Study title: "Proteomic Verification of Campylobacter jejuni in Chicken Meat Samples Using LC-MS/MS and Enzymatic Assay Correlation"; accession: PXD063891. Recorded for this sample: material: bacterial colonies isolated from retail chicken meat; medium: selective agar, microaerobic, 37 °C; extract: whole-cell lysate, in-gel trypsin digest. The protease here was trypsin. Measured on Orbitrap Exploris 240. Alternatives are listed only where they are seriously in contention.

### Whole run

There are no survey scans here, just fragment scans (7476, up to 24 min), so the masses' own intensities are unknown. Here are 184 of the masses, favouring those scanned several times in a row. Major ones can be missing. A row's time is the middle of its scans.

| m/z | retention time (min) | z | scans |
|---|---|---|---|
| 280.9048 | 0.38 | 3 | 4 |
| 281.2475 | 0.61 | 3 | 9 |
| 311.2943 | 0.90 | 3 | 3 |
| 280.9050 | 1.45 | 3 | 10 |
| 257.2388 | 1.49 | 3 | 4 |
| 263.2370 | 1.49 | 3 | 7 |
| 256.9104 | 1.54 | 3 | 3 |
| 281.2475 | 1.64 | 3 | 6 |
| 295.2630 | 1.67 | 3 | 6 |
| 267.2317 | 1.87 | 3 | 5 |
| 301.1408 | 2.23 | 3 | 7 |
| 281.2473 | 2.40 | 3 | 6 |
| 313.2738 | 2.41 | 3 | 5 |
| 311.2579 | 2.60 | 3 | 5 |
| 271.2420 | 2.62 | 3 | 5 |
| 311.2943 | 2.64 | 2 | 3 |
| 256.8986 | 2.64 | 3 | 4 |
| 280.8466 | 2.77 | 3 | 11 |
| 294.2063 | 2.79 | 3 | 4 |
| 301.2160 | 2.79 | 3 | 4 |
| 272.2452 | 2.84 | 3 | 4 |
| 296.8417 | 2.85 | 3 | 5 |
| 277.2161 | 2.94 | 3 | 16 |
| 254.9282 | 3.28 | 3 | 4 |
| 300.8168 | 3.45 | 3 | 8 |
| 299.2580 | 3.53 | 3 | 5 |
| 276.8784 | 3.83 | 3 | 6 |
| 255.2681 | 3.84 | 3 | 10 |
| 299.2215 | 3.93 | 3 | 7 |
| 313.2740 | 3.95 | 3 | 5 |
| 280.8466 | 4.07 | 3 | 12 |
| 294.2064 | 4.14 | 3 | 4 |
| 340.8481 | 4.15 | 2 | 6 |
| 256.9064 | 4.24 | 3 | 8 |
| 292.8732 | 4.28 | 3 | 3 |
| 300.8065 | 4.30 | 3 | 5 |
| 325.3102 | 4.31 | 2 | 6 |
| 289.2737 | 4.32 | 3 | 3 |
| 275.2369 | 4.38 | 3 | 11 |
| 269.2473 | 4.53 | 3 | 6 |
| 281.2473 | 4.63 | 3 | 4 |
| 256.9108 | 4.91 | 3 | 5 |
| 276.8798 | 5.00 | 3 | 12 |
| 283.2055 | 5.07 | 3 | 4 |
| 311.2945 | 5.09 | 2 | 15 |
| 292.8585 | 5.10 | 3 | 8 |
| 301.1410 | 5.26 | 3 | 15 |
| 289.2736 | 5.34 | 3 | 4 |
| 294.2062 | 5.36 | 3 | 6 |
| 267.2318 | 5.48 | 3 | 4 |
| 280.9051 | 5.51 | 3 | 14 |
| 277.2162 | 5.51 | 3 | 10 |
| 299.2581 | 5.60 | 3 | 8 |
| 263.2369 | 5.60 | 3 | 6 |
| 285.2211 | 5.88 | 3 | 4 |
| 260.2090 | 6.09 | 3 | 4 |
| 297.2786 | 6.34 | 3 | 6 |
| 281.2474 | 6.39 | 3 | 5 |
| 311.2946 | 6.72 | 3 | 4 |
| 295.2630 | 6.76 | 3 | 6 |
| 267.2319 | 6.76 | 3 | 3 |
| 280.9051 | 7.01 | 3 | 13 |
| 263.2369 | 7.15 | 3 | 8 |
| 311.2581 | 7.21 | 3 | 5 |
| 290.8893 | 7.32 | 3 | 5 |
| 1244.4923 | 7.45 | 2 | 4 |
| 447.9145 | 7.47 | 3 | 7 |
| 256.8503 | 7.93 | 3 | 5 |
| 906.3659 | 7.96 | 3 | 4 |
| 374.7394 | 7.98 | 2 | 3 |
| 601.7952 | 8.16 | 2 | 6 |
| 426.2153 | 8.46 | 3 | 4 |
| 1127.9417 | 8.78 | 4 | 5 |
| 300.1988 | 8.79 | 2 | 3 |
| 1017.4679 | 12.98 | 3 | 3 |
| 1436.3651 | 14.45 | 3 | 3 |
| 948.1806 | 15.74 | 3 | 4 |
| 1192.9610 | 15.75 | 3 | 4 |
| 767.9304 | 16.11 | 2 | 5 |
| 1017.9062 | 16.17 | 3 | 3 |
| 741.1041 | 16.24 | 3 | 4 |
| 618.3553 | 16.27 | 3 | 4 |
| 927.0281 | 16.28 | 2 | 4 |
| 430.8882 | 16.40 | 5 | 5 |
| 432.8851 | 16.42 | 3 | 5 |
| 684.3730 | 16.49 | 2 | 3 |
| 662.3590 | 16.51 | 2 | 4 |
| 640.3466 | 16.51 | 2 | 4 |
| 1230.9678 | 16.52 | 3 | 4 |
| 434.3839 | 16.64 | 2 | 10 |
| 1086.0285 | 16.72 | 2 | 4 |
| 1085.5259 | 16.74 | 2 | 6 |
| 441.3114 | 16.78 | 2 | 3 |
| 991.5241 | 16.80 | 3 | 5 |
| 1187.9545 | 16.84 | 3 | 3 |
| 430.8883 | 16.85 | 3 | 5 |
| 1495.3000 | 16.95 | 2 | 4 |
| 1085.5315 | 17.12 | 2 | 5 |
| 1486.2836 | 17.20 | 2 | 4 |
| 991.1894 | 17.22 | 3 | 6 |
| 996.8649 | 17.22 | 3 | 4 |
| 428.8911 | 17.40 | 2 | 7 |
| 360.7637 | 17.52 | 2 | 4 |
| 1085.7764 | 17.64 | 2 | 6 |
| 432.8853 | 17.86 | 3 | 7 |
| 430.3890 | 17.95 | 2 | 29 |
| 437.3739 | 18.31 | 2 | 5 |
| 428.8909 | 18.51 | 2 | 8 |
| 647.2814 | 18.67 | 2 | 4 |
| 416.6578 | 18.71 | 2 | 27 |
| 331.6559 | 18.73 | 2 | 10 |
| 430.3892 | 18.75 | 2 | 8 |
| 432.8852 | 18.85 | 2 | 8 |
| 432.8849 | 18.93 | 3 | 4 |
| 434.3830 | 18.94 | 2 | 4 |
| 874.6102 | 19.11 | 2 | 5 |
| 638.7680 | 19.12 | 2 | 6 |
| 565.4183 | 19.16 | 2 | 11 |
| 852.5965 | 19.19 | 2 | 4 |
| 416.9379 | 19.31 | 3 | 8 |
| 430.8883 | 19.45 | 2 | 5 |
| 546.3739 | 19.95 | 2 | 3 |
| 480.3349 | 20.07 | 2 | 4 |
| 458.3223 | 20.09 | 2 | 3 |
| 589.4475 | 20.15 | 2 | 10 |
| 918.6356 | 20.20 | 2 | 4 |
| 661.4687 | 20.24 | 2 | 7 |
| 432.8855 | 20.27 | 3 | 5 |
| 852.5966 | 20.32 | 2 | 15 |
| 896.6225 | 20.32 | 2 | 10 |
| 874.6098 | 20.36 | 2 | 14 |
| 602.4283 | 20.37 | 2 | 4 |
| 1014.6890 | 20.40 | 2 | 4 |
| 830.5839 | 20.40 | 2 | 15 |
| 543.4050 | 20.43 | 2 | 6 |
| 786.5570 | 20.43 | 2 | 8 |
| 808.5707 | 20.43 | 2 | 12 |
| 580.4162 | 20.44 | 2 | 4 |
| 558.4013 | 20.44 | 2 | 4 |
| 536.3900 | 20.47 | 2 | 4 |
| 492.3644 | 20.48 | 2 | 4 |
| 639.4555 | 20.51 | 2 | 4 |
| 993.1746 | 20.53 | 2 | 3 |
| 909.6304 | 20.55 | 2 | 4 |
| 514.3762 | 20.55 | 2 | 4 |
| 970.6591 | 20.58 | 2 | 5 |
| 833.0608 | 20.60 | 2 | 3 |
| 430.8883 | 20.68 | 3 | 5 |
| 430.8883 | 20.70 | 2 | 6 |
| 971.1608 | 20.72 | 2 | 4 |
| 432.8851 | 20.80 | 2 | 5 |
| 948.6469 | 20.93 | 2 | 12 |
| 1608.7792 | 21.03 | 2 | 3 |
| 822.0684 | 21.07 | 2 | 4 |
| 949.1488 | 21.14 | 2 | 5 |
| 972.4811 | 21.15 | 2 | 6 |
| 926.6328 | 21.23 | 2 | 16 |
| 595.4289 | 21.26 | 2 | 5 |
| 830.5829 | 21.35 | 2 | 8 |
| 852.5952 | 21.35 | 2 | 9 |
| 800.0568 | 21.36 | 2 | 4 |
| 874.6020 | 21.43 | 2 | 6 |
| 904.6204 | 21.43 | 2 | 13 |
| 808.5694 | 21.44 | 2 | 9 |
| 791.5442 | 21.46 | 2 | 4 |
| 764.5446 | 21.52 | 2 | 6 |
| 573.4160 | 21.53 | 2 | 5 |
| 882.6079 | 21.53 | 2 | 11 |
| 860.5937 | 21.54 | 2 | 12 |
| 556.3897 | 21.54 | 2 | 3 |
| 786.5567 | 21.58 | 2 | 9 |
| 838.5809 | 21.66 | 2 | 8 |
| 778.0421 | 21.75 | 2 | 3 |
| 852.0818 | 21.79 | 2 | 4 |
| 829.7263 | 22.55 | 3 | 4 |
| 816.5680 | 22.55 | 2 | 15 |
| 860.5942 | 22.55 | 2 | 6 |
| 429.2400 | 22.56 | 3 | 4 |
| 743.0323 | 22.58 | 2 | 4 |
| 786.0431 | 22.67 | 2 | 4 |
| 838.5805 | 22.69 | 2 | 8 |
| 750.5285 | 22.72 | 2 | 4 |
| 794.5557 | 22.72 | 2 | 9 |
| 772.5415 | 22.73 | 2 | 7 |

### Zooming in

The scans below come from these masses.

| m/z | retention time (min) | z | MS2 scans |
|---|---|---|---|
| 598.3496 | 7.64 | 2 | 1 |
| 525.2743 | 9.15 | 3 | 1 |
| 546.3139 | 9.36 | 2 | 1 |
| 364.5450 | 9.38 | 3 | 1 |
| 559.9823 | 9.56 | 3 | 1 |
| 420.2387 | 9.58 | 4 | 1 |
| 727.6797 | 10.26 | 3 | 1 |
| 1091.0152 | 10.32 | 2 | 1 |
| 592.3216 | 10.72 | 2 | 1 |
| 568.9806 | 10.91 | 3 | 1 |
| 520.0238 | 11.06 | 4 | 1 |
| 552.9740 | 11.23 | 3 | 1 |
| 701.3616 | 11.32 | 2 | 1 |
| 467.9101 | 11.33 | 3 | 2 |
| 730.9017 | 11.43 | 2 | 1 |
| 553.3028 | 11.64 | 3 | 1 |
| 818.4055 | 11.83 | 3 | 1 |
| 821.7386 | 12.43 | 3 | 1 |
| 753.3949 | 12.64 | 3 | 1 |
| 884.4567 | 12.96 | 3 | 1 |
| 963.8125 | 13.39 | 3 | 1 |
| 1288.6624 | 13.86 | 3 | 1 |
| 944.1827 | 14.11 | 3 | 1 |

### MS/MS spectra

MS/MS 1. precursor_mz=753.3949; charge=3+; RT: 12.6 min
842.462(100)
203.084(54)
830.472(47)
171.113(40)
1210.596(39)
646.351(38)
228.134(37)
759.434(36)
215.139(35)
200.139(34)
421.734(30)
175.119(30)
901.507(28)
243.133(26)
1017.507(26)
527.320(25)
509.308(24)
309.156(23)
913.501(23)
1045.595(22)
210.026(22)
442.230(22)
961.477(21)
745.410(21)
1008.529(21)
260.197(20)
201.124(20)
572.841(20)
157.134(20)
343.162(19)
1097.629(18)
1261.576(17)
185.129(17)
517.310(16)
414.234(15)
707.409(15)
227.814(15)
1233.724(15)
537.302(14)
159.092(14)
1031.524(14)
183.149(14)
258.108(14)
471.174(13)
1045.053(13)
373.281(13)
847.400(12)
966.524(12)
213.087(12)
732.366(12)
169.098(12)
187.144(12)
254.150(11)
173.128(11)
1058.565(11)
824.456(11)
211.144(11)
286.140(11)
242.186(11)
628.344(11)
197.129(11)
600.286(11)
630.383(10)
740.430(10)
Best candidate: LEIDRLPEEDFAALETQLR (prob. 99%)
What each peak is:
- 175.119: y1
- 215.139: a2
- 243.133: b2
- 471.174: int PEED
- 517.310: y4
- 628.344: y5-18
- 646.351: y5
- 740.430: b6
- 759.434: y6
- 830.472: y7
- 901.507: y8
- 966.524: b8
- 1008.529: y17(2+)
- 1210.596: b10
Likely co-fragmented peptide: IGTVGVPLPGATVAIAPDGEILAK/3 at m/z 753.77, with b2 171.113, b6 527.320, y6 630.383, y7 745.410, y8 842.462, y9 913.501, b14 1233.724

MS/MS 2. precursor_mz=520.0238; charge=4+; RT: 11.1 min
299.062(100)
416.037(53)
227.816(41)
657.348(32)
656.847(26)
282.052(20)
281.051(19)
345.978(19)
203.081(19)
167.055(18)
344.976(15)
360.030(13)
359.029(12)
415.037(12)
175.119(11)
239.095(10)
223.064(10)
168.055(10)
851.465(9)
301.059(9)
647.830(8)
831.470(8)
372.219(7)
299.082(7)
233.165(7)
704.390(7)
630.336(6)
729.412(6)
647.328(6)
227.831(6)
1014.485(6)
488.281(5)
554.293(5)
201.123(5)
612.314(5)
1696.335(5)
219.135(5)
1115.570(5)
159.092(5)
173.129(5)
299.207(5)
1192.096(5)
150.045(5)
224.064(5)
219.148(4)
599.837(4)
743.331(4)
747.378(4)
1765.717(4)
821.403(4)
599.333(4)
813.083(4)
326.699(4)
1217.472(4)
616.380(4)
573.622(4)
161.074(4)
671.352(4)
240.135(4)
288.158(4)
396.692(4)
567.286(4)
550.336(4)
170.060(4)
Best candidate: LFVHSSIADEFSQKLAER (prob. 90%)
What each peak is:
- 175.119: y1
- 233.165: a2
- 488.281: y4
- 554.293: y9(2+)
- 616.380: y5
- 647.328: y11(2+)
- 647.830: y11(2+) M+1
- 671.352: b6
- 747.378: y13(2+)
- 831.470: y7

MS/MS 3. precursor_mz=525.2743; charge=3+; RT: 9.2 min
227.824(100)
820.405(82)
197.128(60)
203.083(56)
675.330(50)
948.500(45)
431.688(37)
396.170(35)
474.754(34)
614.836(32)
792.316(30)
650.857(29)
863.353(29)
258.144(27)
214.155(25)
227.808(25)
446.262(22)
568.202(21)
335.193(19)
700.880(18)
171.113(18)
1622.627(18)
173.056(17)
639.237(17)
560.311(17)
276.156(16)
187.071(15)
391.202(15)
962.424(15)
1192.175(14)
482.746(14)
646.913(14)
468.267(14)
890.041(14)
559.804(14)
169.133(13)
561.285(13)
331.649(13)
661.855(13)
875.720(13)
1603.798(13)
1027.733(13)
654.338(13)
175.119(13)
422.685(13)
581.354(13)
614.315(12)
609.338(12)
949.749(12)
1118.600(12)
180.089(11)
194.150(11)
Best candidate: GDTALRNAVNDAVEK via the M+1 peak (prob. 99%)
What each peak is:
- 173.056: b2
- 258.144: y2-18
- 276.156: y2
- 391.202: b8-18(2+)
- 446.262: y4
- 561.285: y5
- 614.836: y11(2+)
- 675.330: y6
- 700.880: y13(2+)

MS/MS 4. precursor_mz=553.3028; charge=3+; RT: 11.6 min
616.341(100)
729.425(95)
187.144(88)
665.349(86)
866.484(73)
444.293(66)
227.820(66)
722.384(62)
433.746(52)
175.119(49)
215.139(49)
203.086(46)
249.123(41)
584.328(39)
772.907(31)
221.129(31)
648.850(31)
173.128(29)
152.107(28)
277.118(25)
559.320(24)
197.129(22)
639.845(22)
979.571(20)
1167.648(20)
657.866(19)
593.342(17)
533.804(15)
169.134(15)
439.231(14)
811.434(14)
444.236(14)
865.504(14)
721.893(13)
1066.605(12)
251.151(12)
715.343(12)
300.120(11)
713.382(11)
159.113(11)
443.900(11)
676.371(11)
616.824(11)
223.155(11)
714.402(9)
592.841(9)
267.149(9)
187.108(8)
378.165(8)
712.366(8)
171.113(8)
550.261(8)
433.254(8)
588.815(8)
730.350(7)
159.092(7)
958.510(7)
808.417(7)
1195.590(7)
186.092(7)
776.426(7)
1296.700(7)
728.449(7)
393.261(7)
Best candidate: LTFETSLHLGN(deam)GIVR (prob. 99%)
What each peak is:
- 171.113: int LG
- 175.119: y1
- 187.144: a2
- 197.129: b2-18
- 215.139: b2
- 221.129: int TF-28
- 223.155: int LH-28
- 249.123: int TF
- 251.151: int LH
- 277.118: int FE
- 378.165: int TFE
- 433.746: y8(2+)
- 439.231: int TSLH
- 444.293: y4
- 533.804: y10(2+)
- 559.320: y5
- 584.328: y11(2+)
- 616.341: y6
- 639.845: y12-18(2+)
- 648.850: y12(2+)
- 713.382: y13-18(2+)
- 722.384: y13(2+)
- 729.425: y7
- 772.907: y14(2+)
- 866.484: y8
- 979.571: y9
- 1066.605: y10
- 1167.648: y11
- 1296.700: y12

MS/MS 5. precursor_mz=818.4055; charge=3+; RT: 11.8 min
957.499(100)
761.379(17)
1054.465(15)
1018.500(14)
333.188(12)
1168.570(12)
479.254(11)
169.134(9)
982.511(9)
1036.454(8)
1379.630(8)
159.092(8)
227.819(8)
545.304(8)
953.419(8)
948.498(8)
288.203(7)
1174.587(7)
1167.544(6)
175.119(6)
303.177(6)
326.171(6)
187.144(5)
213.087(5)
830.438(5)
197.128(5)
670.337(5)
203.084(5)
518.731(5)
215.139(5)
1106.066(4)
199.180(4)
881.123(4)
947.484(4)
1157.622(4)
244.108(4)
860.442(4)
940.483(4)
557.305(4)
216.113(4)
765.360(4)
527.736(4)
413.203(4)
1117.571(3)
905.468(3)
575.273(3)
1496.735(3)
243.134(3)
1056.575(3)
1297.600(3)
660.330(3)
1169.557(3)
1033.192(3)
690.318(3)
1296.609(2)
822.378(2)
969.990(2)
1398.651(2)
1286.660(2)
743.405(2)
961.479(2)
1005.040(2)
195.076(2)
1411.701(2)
Best candidate: KPNYFDGMTLETVPVTDIEGAR (prob. 99%)
What each peak is:
- 169.134: int VP-28
- 175.119: y1
- 187.144: int TL-28
- 197.128: int VP
- 215.139: int TL
- 243.134: int LE
- 303.177: y3
- 413.203: int PVTD
- 479.254: y9(2+)
- 518.731: b9-18(2+)
- 527.736: b9(2+)
- 545.304: y5
- 575.273: b10-18(2+)
- 660.330: y6
- 690.318: b12-18(2+)
- 761.379: y7
- 765.360: b6
- 822.378: b7
- 860.442: y8
- 940.483: y9-17
- 953.419: b8
- 957.499: y9
- 1036.454: b9-18
- 1054.465: b9
- 1056.575: y10
- 1157.622: y11
- 1167.544: b10
- 1286.660: y12
- 1379.630: b12-18

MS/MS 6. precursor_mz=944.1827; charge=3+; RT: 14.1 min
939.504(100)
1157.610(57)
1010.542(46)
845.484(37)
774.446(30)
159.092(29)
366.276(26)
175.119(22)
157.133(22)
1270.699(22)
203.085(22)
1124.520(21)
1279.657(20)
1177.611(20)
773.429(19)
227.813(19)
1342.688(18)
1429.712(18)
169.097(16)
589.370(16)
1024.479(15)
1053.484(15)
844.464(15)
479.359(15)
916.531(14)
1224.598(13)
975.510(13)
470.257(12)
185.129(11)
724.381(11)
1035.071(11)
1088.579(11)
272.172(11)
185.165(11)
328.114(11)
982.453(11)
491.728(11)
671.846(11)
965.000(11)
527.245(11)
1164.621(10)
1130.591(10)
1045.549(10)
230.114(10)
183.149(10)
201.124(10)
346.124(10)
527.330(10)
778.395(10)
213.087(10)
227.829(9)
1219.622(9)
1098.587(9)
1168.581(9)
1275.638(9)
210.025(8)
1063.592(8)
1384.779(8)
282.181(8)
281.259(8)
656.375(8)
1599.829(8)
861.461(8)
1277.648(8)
Best candidate: VKPDQALQGNLDPALLFAPWEALAPR (prob. 90%)
What each peak is:
- 159.092: imm W
- 175.119: y1
- 272.172: y2
- 282.181: int PAL
- 470.257: y8(2+)
- 527.330: y5
- 656.375: y6
- 724.381: b14(2+)
- 939.504: y8
- 1010.542: y9
- 1157.610: y10
- 1270.699: y11
- 1279.657: b12

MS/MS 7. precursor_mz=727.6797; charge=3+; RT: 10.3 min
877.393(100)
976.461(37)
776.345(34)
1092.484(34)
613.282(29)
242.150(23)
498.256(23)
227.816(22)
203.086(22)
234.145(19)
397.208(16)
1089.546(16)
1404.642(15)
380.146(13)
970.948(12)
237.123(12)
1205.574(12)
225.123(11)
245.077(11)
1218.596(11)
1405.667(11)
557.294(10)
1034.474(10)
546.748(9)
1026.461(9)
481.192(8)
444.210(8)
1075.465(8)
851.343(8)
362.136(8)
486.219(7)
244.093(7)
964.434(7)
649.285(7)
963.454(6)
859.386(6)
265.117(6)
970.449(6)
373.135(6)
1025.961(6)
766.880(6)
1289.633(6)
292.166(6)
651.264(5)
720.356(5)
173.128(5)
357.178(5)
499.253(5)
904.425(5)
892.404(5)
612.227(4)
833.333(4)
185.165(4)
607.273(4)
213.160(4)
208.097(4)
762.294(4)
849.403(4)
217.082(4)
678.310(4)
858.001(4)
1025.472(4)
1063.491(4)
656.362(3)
Best candidate: IQDEYKDAELVTYDTYSK (prob. 99%)
What each peak is:
- 185.165: int LV-28
- 213.160: int LV
- 217.082: int DT
- 225.123: b2-17
- 234.145: y2
- 237.123: int TY-28
- 242.150: b2
- 244.093: int QD
- 245.077: int DE
- 265.117: int TY
- 292.166: int YK
- 357.178: b3
- 362.136: int TYD-18
- 373.135: int QDE
- 380.146: int TYD
- 397.208: y3
- 444.210: int KDAE
- 481.192: int TYDT
- 486.219: b4
- 498.256: y4
- 546.748: b9(2+)
- 613.282: y5
- 649.285: b5
- 766.880: y13(2+)
- 776.345: y6
- 859.386: y7-18
- 877.393: y7
- 892.404: b7
- 904.425: y15-17(2+)
- 963.454: b8
- 970.449: y16(2+)
- 970.948: y16(2+) M+1
- 976.461: y8
- 1025.472: y17-18(2+)
- 1025.961: y17-17(2+)
- 1026.461: y17-17(2+) M+1
- 1034.474: y17(2+)
- 1075.465: b9-17
- 1089.546: y9
- 1092.484: b9
- 1205.574: b10
- 1218.596: y10
- 1289.633: y11
- 1404.642: y12

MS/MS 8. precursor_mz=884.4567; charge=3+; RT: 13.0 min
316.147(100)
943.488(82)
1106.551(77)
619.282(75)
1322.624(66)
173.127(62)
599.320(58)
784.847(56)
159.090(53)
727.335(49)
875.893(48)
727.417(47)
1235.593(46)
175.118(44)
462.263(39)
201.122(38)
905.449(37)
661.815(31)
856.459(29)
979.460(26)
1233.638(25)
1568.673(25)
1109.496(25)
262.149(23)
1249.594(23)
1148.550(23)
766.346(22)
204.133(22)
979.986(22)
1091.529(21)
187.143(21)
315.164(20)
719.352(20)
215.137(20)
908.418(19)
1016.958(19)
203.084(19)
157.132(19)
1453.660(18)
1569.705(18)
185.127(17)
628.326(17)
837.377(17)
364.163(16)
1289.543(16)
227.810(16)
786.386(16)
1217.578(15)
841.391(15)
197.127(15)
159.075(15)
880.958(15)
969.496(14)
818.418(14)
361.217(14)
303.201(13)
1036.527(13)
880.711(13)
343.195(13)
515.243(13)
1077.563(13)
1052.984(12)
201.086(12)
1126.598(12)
Best candidate: SNIAEILKAEGYITGWSVEDATVGK (prob. 98%)
What each peak is:
- 159.090: imm W
- 204.133: y2
- 303.201: y3
- 315.164: b3
- 462.263: b9-17(2+)
- 515.243: b5
- 628.326: b6
- 719.352: y7
- 818.418: y8
- 905.449: y9
- 1091.529: y10
- 1126.598: b11
- 1148.550: y11
- 1249.594: y12

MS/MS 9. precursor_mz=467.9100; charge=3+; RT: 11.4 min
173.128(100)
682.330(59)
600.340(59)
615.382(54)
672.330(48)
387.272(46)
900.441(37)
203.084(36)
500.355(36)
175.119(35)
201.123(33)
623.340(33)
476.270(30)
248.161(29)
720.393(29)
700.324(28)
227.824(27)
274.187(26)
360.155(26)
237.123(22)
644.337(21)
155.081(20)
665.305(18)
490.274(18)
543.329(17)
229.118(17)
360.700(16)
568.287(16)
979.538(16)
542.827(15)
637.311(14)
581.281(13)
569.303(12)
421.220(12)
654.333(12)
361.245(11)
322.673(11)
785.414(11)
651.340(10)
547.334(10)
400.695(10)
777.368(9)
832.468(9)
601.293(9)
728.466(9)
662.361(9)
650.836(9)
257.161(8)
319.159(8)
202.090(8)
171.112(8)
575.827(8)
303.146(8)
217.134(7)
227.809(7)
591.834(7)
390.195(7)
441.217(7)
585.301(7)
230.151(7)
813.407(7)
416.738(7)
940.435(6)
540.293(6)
Best candidate: TYRFNPFDLTK (prob. 99%)
What each peak is:
- 230.151: y2-18
- 237.123: a2
- 248.161: y2
- 360.155: int PFD
- 360.700: y6(2+)
- 361.245: y3
- 390.195: b6(2+)
- 421.220: b3
- 476.270: y4
- 540.293: a4
- 568.287: b4
- 569.303: y9(2+)
- 581.281: int YRFN
- 623.340: y5
- 650.836: y10(2+)
- 651.340: y10(2+) M+1
- 654.333: a5
- 665.305: b5-17
- 682.330: b5
- 720.393: y6

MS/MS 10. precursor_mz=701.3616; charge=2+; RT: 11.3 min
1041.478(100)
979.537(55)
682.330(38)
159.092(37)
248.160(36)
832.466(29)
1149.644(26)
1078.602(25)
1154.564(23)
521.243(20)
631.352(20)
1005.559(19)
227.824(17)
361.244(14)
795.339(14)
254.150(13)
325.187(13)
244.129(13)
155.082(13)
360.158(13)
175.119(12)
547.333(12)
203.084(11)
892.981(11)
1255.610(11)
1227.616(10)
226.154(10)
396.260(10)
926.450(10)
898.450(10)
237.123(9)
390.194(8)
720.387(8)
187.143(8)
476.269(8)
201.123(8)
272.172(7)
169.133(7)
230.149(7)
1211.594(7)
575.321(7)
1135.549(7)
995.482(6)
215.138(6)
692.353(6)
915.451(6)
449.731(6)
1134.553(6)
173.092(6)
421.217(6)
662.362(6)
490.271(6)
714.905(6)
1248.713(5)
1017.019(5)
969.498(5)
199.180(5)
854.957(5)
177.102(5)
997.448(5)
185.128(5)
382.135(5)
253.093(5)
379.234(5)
Same neutral mass as scan 9, at another charge and at about the same time. Shared peaks include scan 9's b3, b5, b6(2+), y2, y3, y4 and y6.
Best candidate: TYRFNPFDLTK (prob. 99%)
What each peak is:
- 230.149: y2-18
- 237.123: a2
- 248.160: y2
- 360.158: int PFD
- 361.244: y3
- 390.194: b6(2+)
- 421.217: b3
- 476.269: y4
- 521.243: b8(2+)
- 682.330: b5
- 692.353: precursor-18(2+)
- 720.387: y6
- 898.450: a7
- 926.450: b7
- 1041.478: b8
- 1154.564: b9
- 1227.616: a10
- 1255.610: b10

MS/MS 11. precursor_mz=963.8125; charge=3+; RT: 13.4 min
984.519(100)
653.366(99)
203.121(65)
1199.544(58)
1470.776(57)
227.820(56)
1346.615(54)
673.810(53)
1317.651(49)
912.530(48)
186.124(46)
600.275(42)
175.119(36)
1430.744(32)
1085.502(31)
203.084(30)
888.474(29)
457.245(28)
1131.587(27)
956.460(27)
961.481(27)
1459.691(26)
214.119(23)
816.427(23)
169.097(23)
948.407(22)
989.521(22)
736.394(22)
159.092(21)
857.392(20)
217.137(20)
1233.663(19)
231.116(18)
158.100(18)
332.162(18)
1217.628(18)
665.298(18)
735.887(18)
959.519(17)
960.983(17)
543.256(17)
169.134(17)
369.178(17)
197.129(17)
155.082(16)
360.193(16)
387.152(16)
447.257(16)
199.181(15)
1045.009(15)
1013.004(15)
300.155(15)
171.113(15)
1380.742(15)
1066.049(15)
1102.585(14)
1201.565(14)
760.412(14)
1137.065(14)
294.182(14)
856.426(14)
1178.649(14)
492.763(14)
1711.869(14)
Best candidate: NSFLHGSNVENFIIGEFPAYPVYFK (prob. 99%)
What each peak is:
- 169.097: int PA
- 169.134: int PV-28
- 171.113: int IG
- 186.124: int NV-28
- 197.129: int PV
- 214.119: int NV
- 294.182: y2
- 300.155: int IGE
- 332.162: int PAY
- 360.193: int YPV
- 457.245: y3
- 492.763: y8(2+)
- 543.256: b10(2+)
- 600.275: b11(2+)
- 653.366: y5
- 665.298: b12-17(2+)
- 673.810: b12(2+)
- 816.427: y6
- 857.392: b8
- 956.460: b9
- 984.519: y8
- 1085.502: b10
- 1131.587: y9
- 1137.065: y20-18(2+)
- 1199.544: b11
- 1317.651: y11
- 1346.615: b12
- 1430.744: y12
- 1459.691: b13

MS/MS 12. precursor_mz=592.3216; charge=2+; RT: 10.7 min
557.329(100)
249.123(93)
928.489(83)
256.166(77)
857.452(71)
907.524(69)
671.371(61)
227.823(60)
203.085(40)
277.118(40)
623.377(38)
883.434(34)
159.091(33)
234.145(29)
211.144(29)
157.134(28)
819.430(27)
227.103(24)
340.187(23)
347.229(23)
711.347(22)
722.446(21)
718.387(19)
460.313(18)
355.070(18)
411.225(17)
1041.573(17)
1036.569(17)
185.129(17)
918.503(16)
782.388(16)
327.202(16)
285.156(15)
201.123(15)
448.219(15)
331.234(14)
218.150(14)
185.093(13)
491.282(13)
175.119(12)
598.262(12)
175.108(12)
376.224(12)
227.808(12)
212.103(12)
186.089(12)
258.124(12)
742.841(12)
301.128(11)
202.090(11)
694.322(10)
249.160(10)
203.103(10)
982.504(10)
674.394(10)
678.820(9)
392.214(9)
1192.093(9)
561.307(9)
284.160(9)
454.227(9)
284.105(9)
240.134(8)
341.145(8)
Best candidate: FEGQVYILSK (prob. 99%)
What each peak is:
- 234.145: y2
- 249.123: a2
- 277.118: b2
- 285.156: int GQV
- 347.229: y3
- 376.224: int VYI
- 448.219: int GQVY
- 460.313: y4
- 623.377: y5
- 722.446: y6
- 907.524: y8
- 1036.569: y9

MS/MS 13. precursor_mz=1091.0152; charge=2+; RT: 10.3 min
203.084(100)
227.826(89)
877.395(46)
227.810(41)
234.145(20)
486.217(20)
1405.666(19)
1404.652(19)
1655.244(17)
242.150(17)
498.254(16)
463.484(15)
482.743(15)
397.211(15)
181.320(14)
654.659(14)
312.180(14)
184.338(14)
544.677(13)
The same neutral mass as scan 7, in a different charge state and at about the same time. Shared peaks include scan 7's b2, b4, y2, y3, y4, y7 and y12.
Best candidate: IQDEYKDAELVTYDTYSK (prob. 90%)
What each peak is:
- 234.145: y2
- 242.150: b2
- 397.211: y3
- 486.217: b4
- 498.254: y4
- 877.395: y7
- 1404.652: y12
- 1405.666: b12

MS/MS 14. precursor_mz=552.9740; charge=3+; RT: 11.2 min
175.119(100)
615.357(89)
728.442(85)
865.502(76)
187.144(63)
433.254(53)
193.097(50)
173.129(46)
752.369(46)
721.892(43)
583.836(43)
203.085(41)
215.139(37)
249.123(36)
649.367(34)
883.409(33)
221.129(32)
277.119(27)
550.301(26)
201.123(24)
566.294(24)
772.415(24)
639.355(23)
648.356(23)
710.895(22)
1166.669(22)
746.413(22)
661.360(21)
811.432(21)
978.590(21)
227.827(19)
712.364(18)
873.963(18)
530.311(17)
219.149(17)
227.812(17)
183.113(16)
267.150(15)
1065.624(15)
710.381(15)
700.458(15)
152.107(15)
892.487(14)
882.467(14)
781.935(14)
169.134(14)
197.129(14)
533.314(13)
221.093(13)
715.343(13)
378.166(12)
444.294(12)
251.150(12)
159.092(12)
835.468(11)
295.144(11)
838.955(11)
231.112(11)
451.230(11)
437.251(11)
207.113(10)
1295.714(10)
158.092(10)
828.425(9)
Compared with scan 4, the neutral mass is about 0.99 Da lighter. The peaks in common include scan 4's b2, y1 and y4. Moved by the same mass, divided by the ion's charge: scan 4's y6 to 615.357, y7 to 728.442, y8 to 865.502, y8(2+) to 433.254, y9 to 978.590.
Best candidate: LTFETSLHLGNGIVR (prob. 99%)
What each peak is:
- 158.092: y1-17
- 173.129: int SL-28
- 175.119: y1
- 183.113: int SL-18
- 187.144: a2
- 197.129: b2-18
- 201.123: int SL
- 215.139: b2
- 221.129: int TF-28
- 231.112: int TF-18
- 249.123: int TF
- 251.150: int LH
- 277.119: int FE
- 378.166: int TFE
- 433.254: y8(2+)
- 444.294: y4
- 533.314: y10(2+)
- 550.301: b10(2+)
- 583.836: y11(2+)
- 615.357: y6
- 639.355: y12-18(2+)
- 648.356: y12(2+)
- 721.892: y13(2+)
- 728.442: y7
- 772.415: y14(2+)
- 865.502: y8
- 978.590: y9
- 1065.624: y10
- 1166.669: y11
- 1295.714: y12
Likely co-fragmented peptide: LVRDPELSVVVFER/3 at m/z 553.31, with y3 451.230, y5 649.367, b6 710.381, y7 835.468

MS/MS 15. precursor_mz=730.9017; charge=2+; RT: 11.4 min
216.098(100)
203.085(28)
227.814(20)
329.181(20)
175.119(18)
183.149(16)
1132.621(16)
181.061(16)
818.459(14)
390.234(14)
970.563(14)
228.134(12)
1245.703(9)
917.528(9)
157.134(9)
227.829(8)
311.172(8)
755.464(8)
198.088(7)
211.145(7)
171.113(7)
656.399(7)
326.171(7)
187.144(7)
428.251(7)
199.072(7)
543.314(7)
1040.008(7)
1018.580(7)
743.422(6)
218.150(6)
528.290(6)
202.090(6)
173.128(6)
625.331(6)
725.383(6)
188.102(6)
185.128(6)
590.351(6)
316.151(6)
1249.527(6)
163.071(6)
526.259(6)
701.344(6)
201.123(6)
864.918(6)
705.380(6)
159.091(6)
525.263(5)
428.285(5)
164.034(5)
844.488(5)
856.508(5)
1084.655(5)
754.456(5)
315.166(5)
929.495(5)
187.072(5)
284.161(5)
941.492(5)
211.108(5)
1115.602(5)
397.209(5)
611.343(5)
Best candidate: SQINTVLDSIKVSG (prob. 75%); alternatively SQINTVIDSIKVSG (prob. 25%)
What each peak is for the leading candidate:
- 163.071: y2
- 173.128: int TV-28
- 188.102: a2
- 198.088: b2-18
- 199.072: b2-17
- 201.123: int TV
- 216.098: b2
- 228.134: int IN
- 311.172: b3-18
- 315.166: int NTV
- 316.151: int LDS
- 329.181: b3
- 390.234: y4
- 428.251: int INTV
- 428.285: int SIKV
- 526.259: b5-18
- 590.351: y6
- 625.331: b6-18
- 705.380: y7
- 818.459: y8
- 917.528: y9
- 1018.580: y10
- 1115.602: y11-17
- 1132.621: y11
- 1245.703: y12

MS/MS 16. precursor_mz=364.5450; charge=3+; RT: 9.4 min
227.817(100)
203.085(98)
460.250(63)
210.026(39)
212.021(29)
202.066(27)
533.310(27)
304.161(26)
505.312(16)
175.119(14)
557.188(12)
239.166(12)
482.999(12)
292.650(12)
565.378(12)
Best candidate: KISFGVGVER (prob. 90%)
What each peak is:
- 175.119: y1
- 304.161: y2
- 460.250: y4
- 505.312: a5
- 533.310: b5

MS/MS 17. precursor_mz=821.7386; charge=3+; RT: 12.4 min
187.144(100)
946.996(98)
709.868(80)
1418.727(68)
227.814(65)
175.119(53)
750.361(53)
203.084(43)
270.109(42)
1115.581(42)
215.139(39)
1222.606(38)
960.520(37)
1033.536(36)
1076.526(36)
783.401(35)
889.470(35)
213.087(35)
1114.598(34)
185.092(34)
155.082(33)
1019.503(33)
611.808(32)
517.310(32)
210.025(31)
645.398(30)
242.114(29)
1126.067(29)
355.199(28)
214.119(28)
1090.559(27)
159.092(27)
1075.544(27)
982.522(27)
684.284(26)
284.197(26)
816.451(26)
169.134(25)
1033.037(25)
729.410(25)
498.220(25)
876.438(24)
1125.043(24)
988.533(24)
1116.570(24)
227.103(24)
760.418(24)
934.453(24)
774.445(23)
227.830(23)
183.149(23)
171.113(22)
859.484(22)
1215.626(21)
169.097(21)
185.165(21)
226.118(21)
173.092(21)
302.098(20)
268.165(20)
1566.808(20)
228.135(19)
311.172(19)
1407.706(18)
Best candidate: TLPDGLDADFPVFDADEKGIATR (prob. 99%)
What each peak is:
- 175.119: y1
- 187.144: a2
- 215.139: b2
- 270.109: int PDG
- 284.197: a3
- 302.098: int DAD
- 498.220: int PDGLD
- 517.310: y5
- 611.808: y11(2+)
- 645.398: y6
- 709.868: y13(2+)
- 750.361: y21(3+)
- 774.445: y7
- 783.401: b8
- 876.438: y16(2+)
- 889.470: y8
- 960.520: y9
- 1075.544: y10
- 1076.526: y20(2+)
- 1125.043: y21(2+)
- 1222.606: y11
- 1418.727: y13

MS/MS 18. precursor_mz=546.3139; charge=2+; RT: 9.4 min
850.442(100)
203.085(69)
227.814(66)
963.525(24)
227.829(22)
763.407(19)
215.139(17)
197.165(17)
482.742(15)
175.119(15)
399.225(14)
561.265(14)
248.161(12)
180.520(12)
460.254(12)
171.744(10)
Best candidate: KISFGVGVER (prob. 99%)
What each peak is:
- 175.119: y1
- 460.254: y4
- 763.407: y7
- 850.442: y8
- 963.525: y9

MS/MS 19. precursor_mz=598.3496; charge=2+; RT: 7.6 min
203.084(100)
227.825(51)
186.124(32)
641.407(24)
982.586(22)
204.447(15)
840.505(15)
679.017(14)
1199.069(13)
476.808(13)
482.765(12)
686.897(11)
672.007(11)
Best candidate: NVAAGAAPGALKR (prob. 90%)
What each peak is:
- 186.124: a2
- 641.407: y6
- 840.505: y9
- 982.586: y11

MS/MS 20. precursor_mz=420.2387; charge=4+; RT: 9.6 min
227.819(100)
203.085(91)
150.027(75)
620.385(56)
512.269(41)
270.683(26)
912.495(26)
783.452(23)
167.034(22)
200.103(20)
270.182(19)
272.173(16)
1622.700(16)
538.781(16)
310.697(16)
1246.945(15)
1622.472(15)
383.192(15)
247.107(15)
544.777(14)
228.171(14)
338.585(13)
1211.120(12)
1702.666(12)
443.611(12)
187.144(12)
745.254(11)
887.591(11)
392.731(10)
Best candidate: VKEPIAQEYGFLRK (prob. 90%)
What each peak is:
- 228.171: b2
- 310.697: y5(2+)
- 512.269: y8-17(2+)
- 620.385: y5
- 783.452: y6
- 912.495: y7

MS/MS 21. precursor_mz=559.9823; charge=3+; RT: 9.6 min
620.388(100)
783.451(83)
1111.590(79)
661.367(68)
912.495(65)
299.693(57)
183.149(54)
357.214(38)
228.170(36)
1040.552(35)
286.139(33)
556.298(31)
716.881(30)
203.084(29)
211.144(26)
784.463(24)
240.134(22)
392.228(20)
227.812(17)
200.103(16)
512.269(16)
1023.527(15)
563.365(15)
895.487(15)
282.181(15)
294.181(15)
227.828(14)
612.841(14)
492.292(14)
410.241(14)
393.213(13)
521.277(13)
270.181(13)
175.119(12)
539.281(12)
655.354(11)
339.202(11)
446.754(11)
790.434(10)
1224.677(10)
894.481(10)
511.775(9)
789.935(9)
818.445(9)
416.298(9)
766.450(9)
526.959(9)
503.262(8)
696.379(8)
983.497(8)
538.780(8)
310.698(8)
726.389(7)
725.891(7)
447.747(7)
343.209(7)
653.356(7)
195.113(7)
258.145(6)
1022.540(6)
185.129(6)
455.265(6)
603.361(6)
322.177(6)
Same neutral mass as scan 20, at another charge and at about the same time. The peaks in common include scan 20's b2, y5, y5(2+), y6 and y7.
Best candidate: VKEPIAQEYGFLRK (prob. 99%)
What each peak is:
- 185.129: int IA
- 200.103: int AQ
- 211.144: b2-17
- 228.170: b2
- 240.134: int KE-18
- 258.145: int KE
- 282.181: int PIA
- 310.698: y5(2+)
- 339.202: b3-18
- 357.214: b3
- 392.228: y6(2+)
- 410.241: int PIAQ
- 416.298: y3
- 447.747: y7-18(2+)
- 511.775: y8-18(2+)
- 512.269: y8-17(2+)
- 526.959: y13(3+)
- 539.281: int PIAQE
- 556.298: y9(2+)
- 563.365: y4
- 603.361: y5-17
- 612.841: y10(2+)
- 620.388: y5
- 661.367: y11(2+)
- 716.881: y12-18(2+)
- 725.891: y12(2+)
- 726.389: y12(2+) M+1
- 766.450: b7
- 783.451: y6
- 789.935: y13(2+)
- 790.434: y13(2+) M+1
- 894.481: y7-18
- 895.487: b8
- 912.495: y7
- 1022.540: y8-18
- 1023.527: y8-17
- 1040.552: y8
- 1111.590: y9
- 1224.677: y10

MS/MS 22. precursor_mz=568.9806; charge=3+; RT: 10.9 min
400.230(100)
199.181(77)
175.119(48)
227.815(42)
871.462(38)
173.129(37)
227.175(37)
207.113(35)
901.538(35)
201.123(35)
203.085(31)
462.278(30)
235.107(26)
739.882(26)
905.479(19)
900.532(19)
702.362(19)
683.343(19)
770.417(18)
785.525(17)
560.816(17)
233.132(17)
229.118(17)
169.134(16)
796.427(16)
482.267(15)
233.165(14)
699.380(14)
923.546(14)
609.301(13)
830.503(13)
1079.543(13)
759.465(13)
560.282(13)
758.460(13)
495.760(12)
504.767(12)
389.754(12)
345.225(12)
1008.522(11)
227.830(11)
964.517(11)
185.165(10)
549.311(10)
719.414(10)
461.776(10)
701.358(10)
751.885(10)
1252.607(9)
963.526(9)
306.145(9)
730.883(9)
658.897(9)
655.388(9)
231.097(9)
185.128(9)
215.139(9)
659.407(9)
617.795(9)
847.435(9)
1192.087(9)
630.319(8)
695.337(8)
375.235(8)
Best candidate: ILLLDEHTAALDPQR (prob. 99%)
What each peak is:
- 175.119: y1
- 199.181: a2
- 227.175: b2
- 400.230: y3
- 495.760: y9-18(2+)
- 504.767: y9(2+)
- 560.282: y10-18(2+)
- 617.795: y11-18(2+)
- 683.343: y12(2+)
- 699.380: y6
- 730.883: y13-18(2+)
- 739.882: y13(2+)
- 770.417: y7
- 796.427: y14(2+)
- 871.462: y8
- 1008.522: y9

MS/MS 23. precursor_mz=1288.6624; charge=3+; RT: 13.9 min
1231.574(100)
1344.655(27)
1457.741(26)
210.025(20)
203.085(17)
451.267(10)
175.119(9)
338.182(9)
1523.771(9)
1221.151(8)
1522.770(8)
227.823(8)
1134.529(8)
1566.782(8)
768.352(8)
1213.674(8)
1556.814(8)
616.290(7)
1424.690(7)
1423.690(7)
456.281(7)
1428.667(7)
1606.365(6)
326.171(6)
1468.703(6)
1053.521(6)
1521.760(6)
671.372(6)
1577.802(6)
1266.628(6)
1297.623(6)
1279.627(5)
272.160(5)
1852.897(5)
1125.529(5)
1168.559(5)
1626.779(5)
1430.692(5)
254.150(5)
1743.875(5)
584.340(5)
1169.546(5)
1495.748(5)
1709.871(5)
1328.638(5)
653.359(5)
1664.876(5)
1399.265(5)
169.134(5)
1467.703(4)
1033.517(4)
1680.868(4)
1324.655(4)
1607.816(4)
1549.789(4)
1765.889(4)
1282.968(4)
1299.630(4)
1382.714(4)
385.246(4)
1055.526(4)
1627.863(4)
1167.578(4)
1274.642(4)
Best candidate: AVTLAGASAVNLWHADSTLSGVDAVILPGGFSYGDYLR (prob. 90%)
What each peak is:
- 175.119: y1
- 254.150: b3-18
- 272.160: b3
- 385.246: b4
- 451.267: y3
- 456.281: b5
- 584.340: b7
- 616.290: y11(2+)
- 653.359: b8-18
- 671.372: b8
- 1134.529: y10
- 1231.574: y11
- 1344.655: y12
- 1457.741: y13
- 1556.814: y14
- 1577.802: b16
- 1765.889: b18

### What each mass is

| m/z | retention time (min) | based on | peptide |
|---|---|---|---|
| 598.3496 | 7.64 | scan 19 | NVAAGAAPGALKR |
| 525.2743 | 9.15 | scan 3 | GDTALRNAVNDAVEK via the M+1 peak |
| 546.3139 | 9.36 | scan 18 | KISFGVGVER |
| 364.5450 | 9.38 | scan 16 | KISFGVGVER |
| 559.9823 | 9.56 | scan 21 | VKEPIAQEYGFLRK |
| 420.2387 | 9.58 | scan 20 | VKEPIAQEYGFLRK |
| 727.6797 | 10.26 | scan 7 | IQDEYKDAELVTYDTYSK |
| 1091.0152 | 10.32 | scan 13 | IQDEYKDAELVTYDTYSK |
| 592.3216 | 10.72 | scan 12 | FEGQVYILSK |
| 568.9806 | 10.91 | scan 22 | ILLLDEHTAALDPQR |
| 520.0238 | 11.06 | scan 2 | LFVHSSIADEFSQKLAER |
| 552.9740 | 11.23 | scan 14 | LTFETSLHLGNGIVR |
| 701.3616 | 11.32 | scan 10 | TYRFNPFDLTK |
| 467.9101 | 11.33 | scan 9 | TYRFNPFDLTK |
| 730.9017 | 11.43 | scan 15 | SQINTVLDSIKVSG (I or L uncertain) |
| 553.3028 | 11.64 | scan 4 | LTFETSLHLGN(deam)GIVR |
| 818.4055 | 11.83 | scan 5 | KPNYFDGMTLETVPVTDIEGAR |
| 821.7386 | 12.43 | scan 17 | TLPDGLDADFPVFDADEKGIATR |
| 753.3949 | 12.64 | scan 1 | LEIDRLPEEDFAALETQLR |
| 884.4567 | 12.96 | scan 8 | SNIAEILKAEGYITGWSVEDATVGK |
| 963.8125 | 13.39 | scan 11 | NSFLHGSNVENFIIGEFPAYPVYFK |
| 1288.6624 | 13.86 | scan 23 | AVTLAGASAVNLWHADSTLSGVDAVILPGGFSYGDYLR |
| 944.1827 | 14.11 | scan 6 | VKPDQALQGNLDPALLFAPWEALAPR |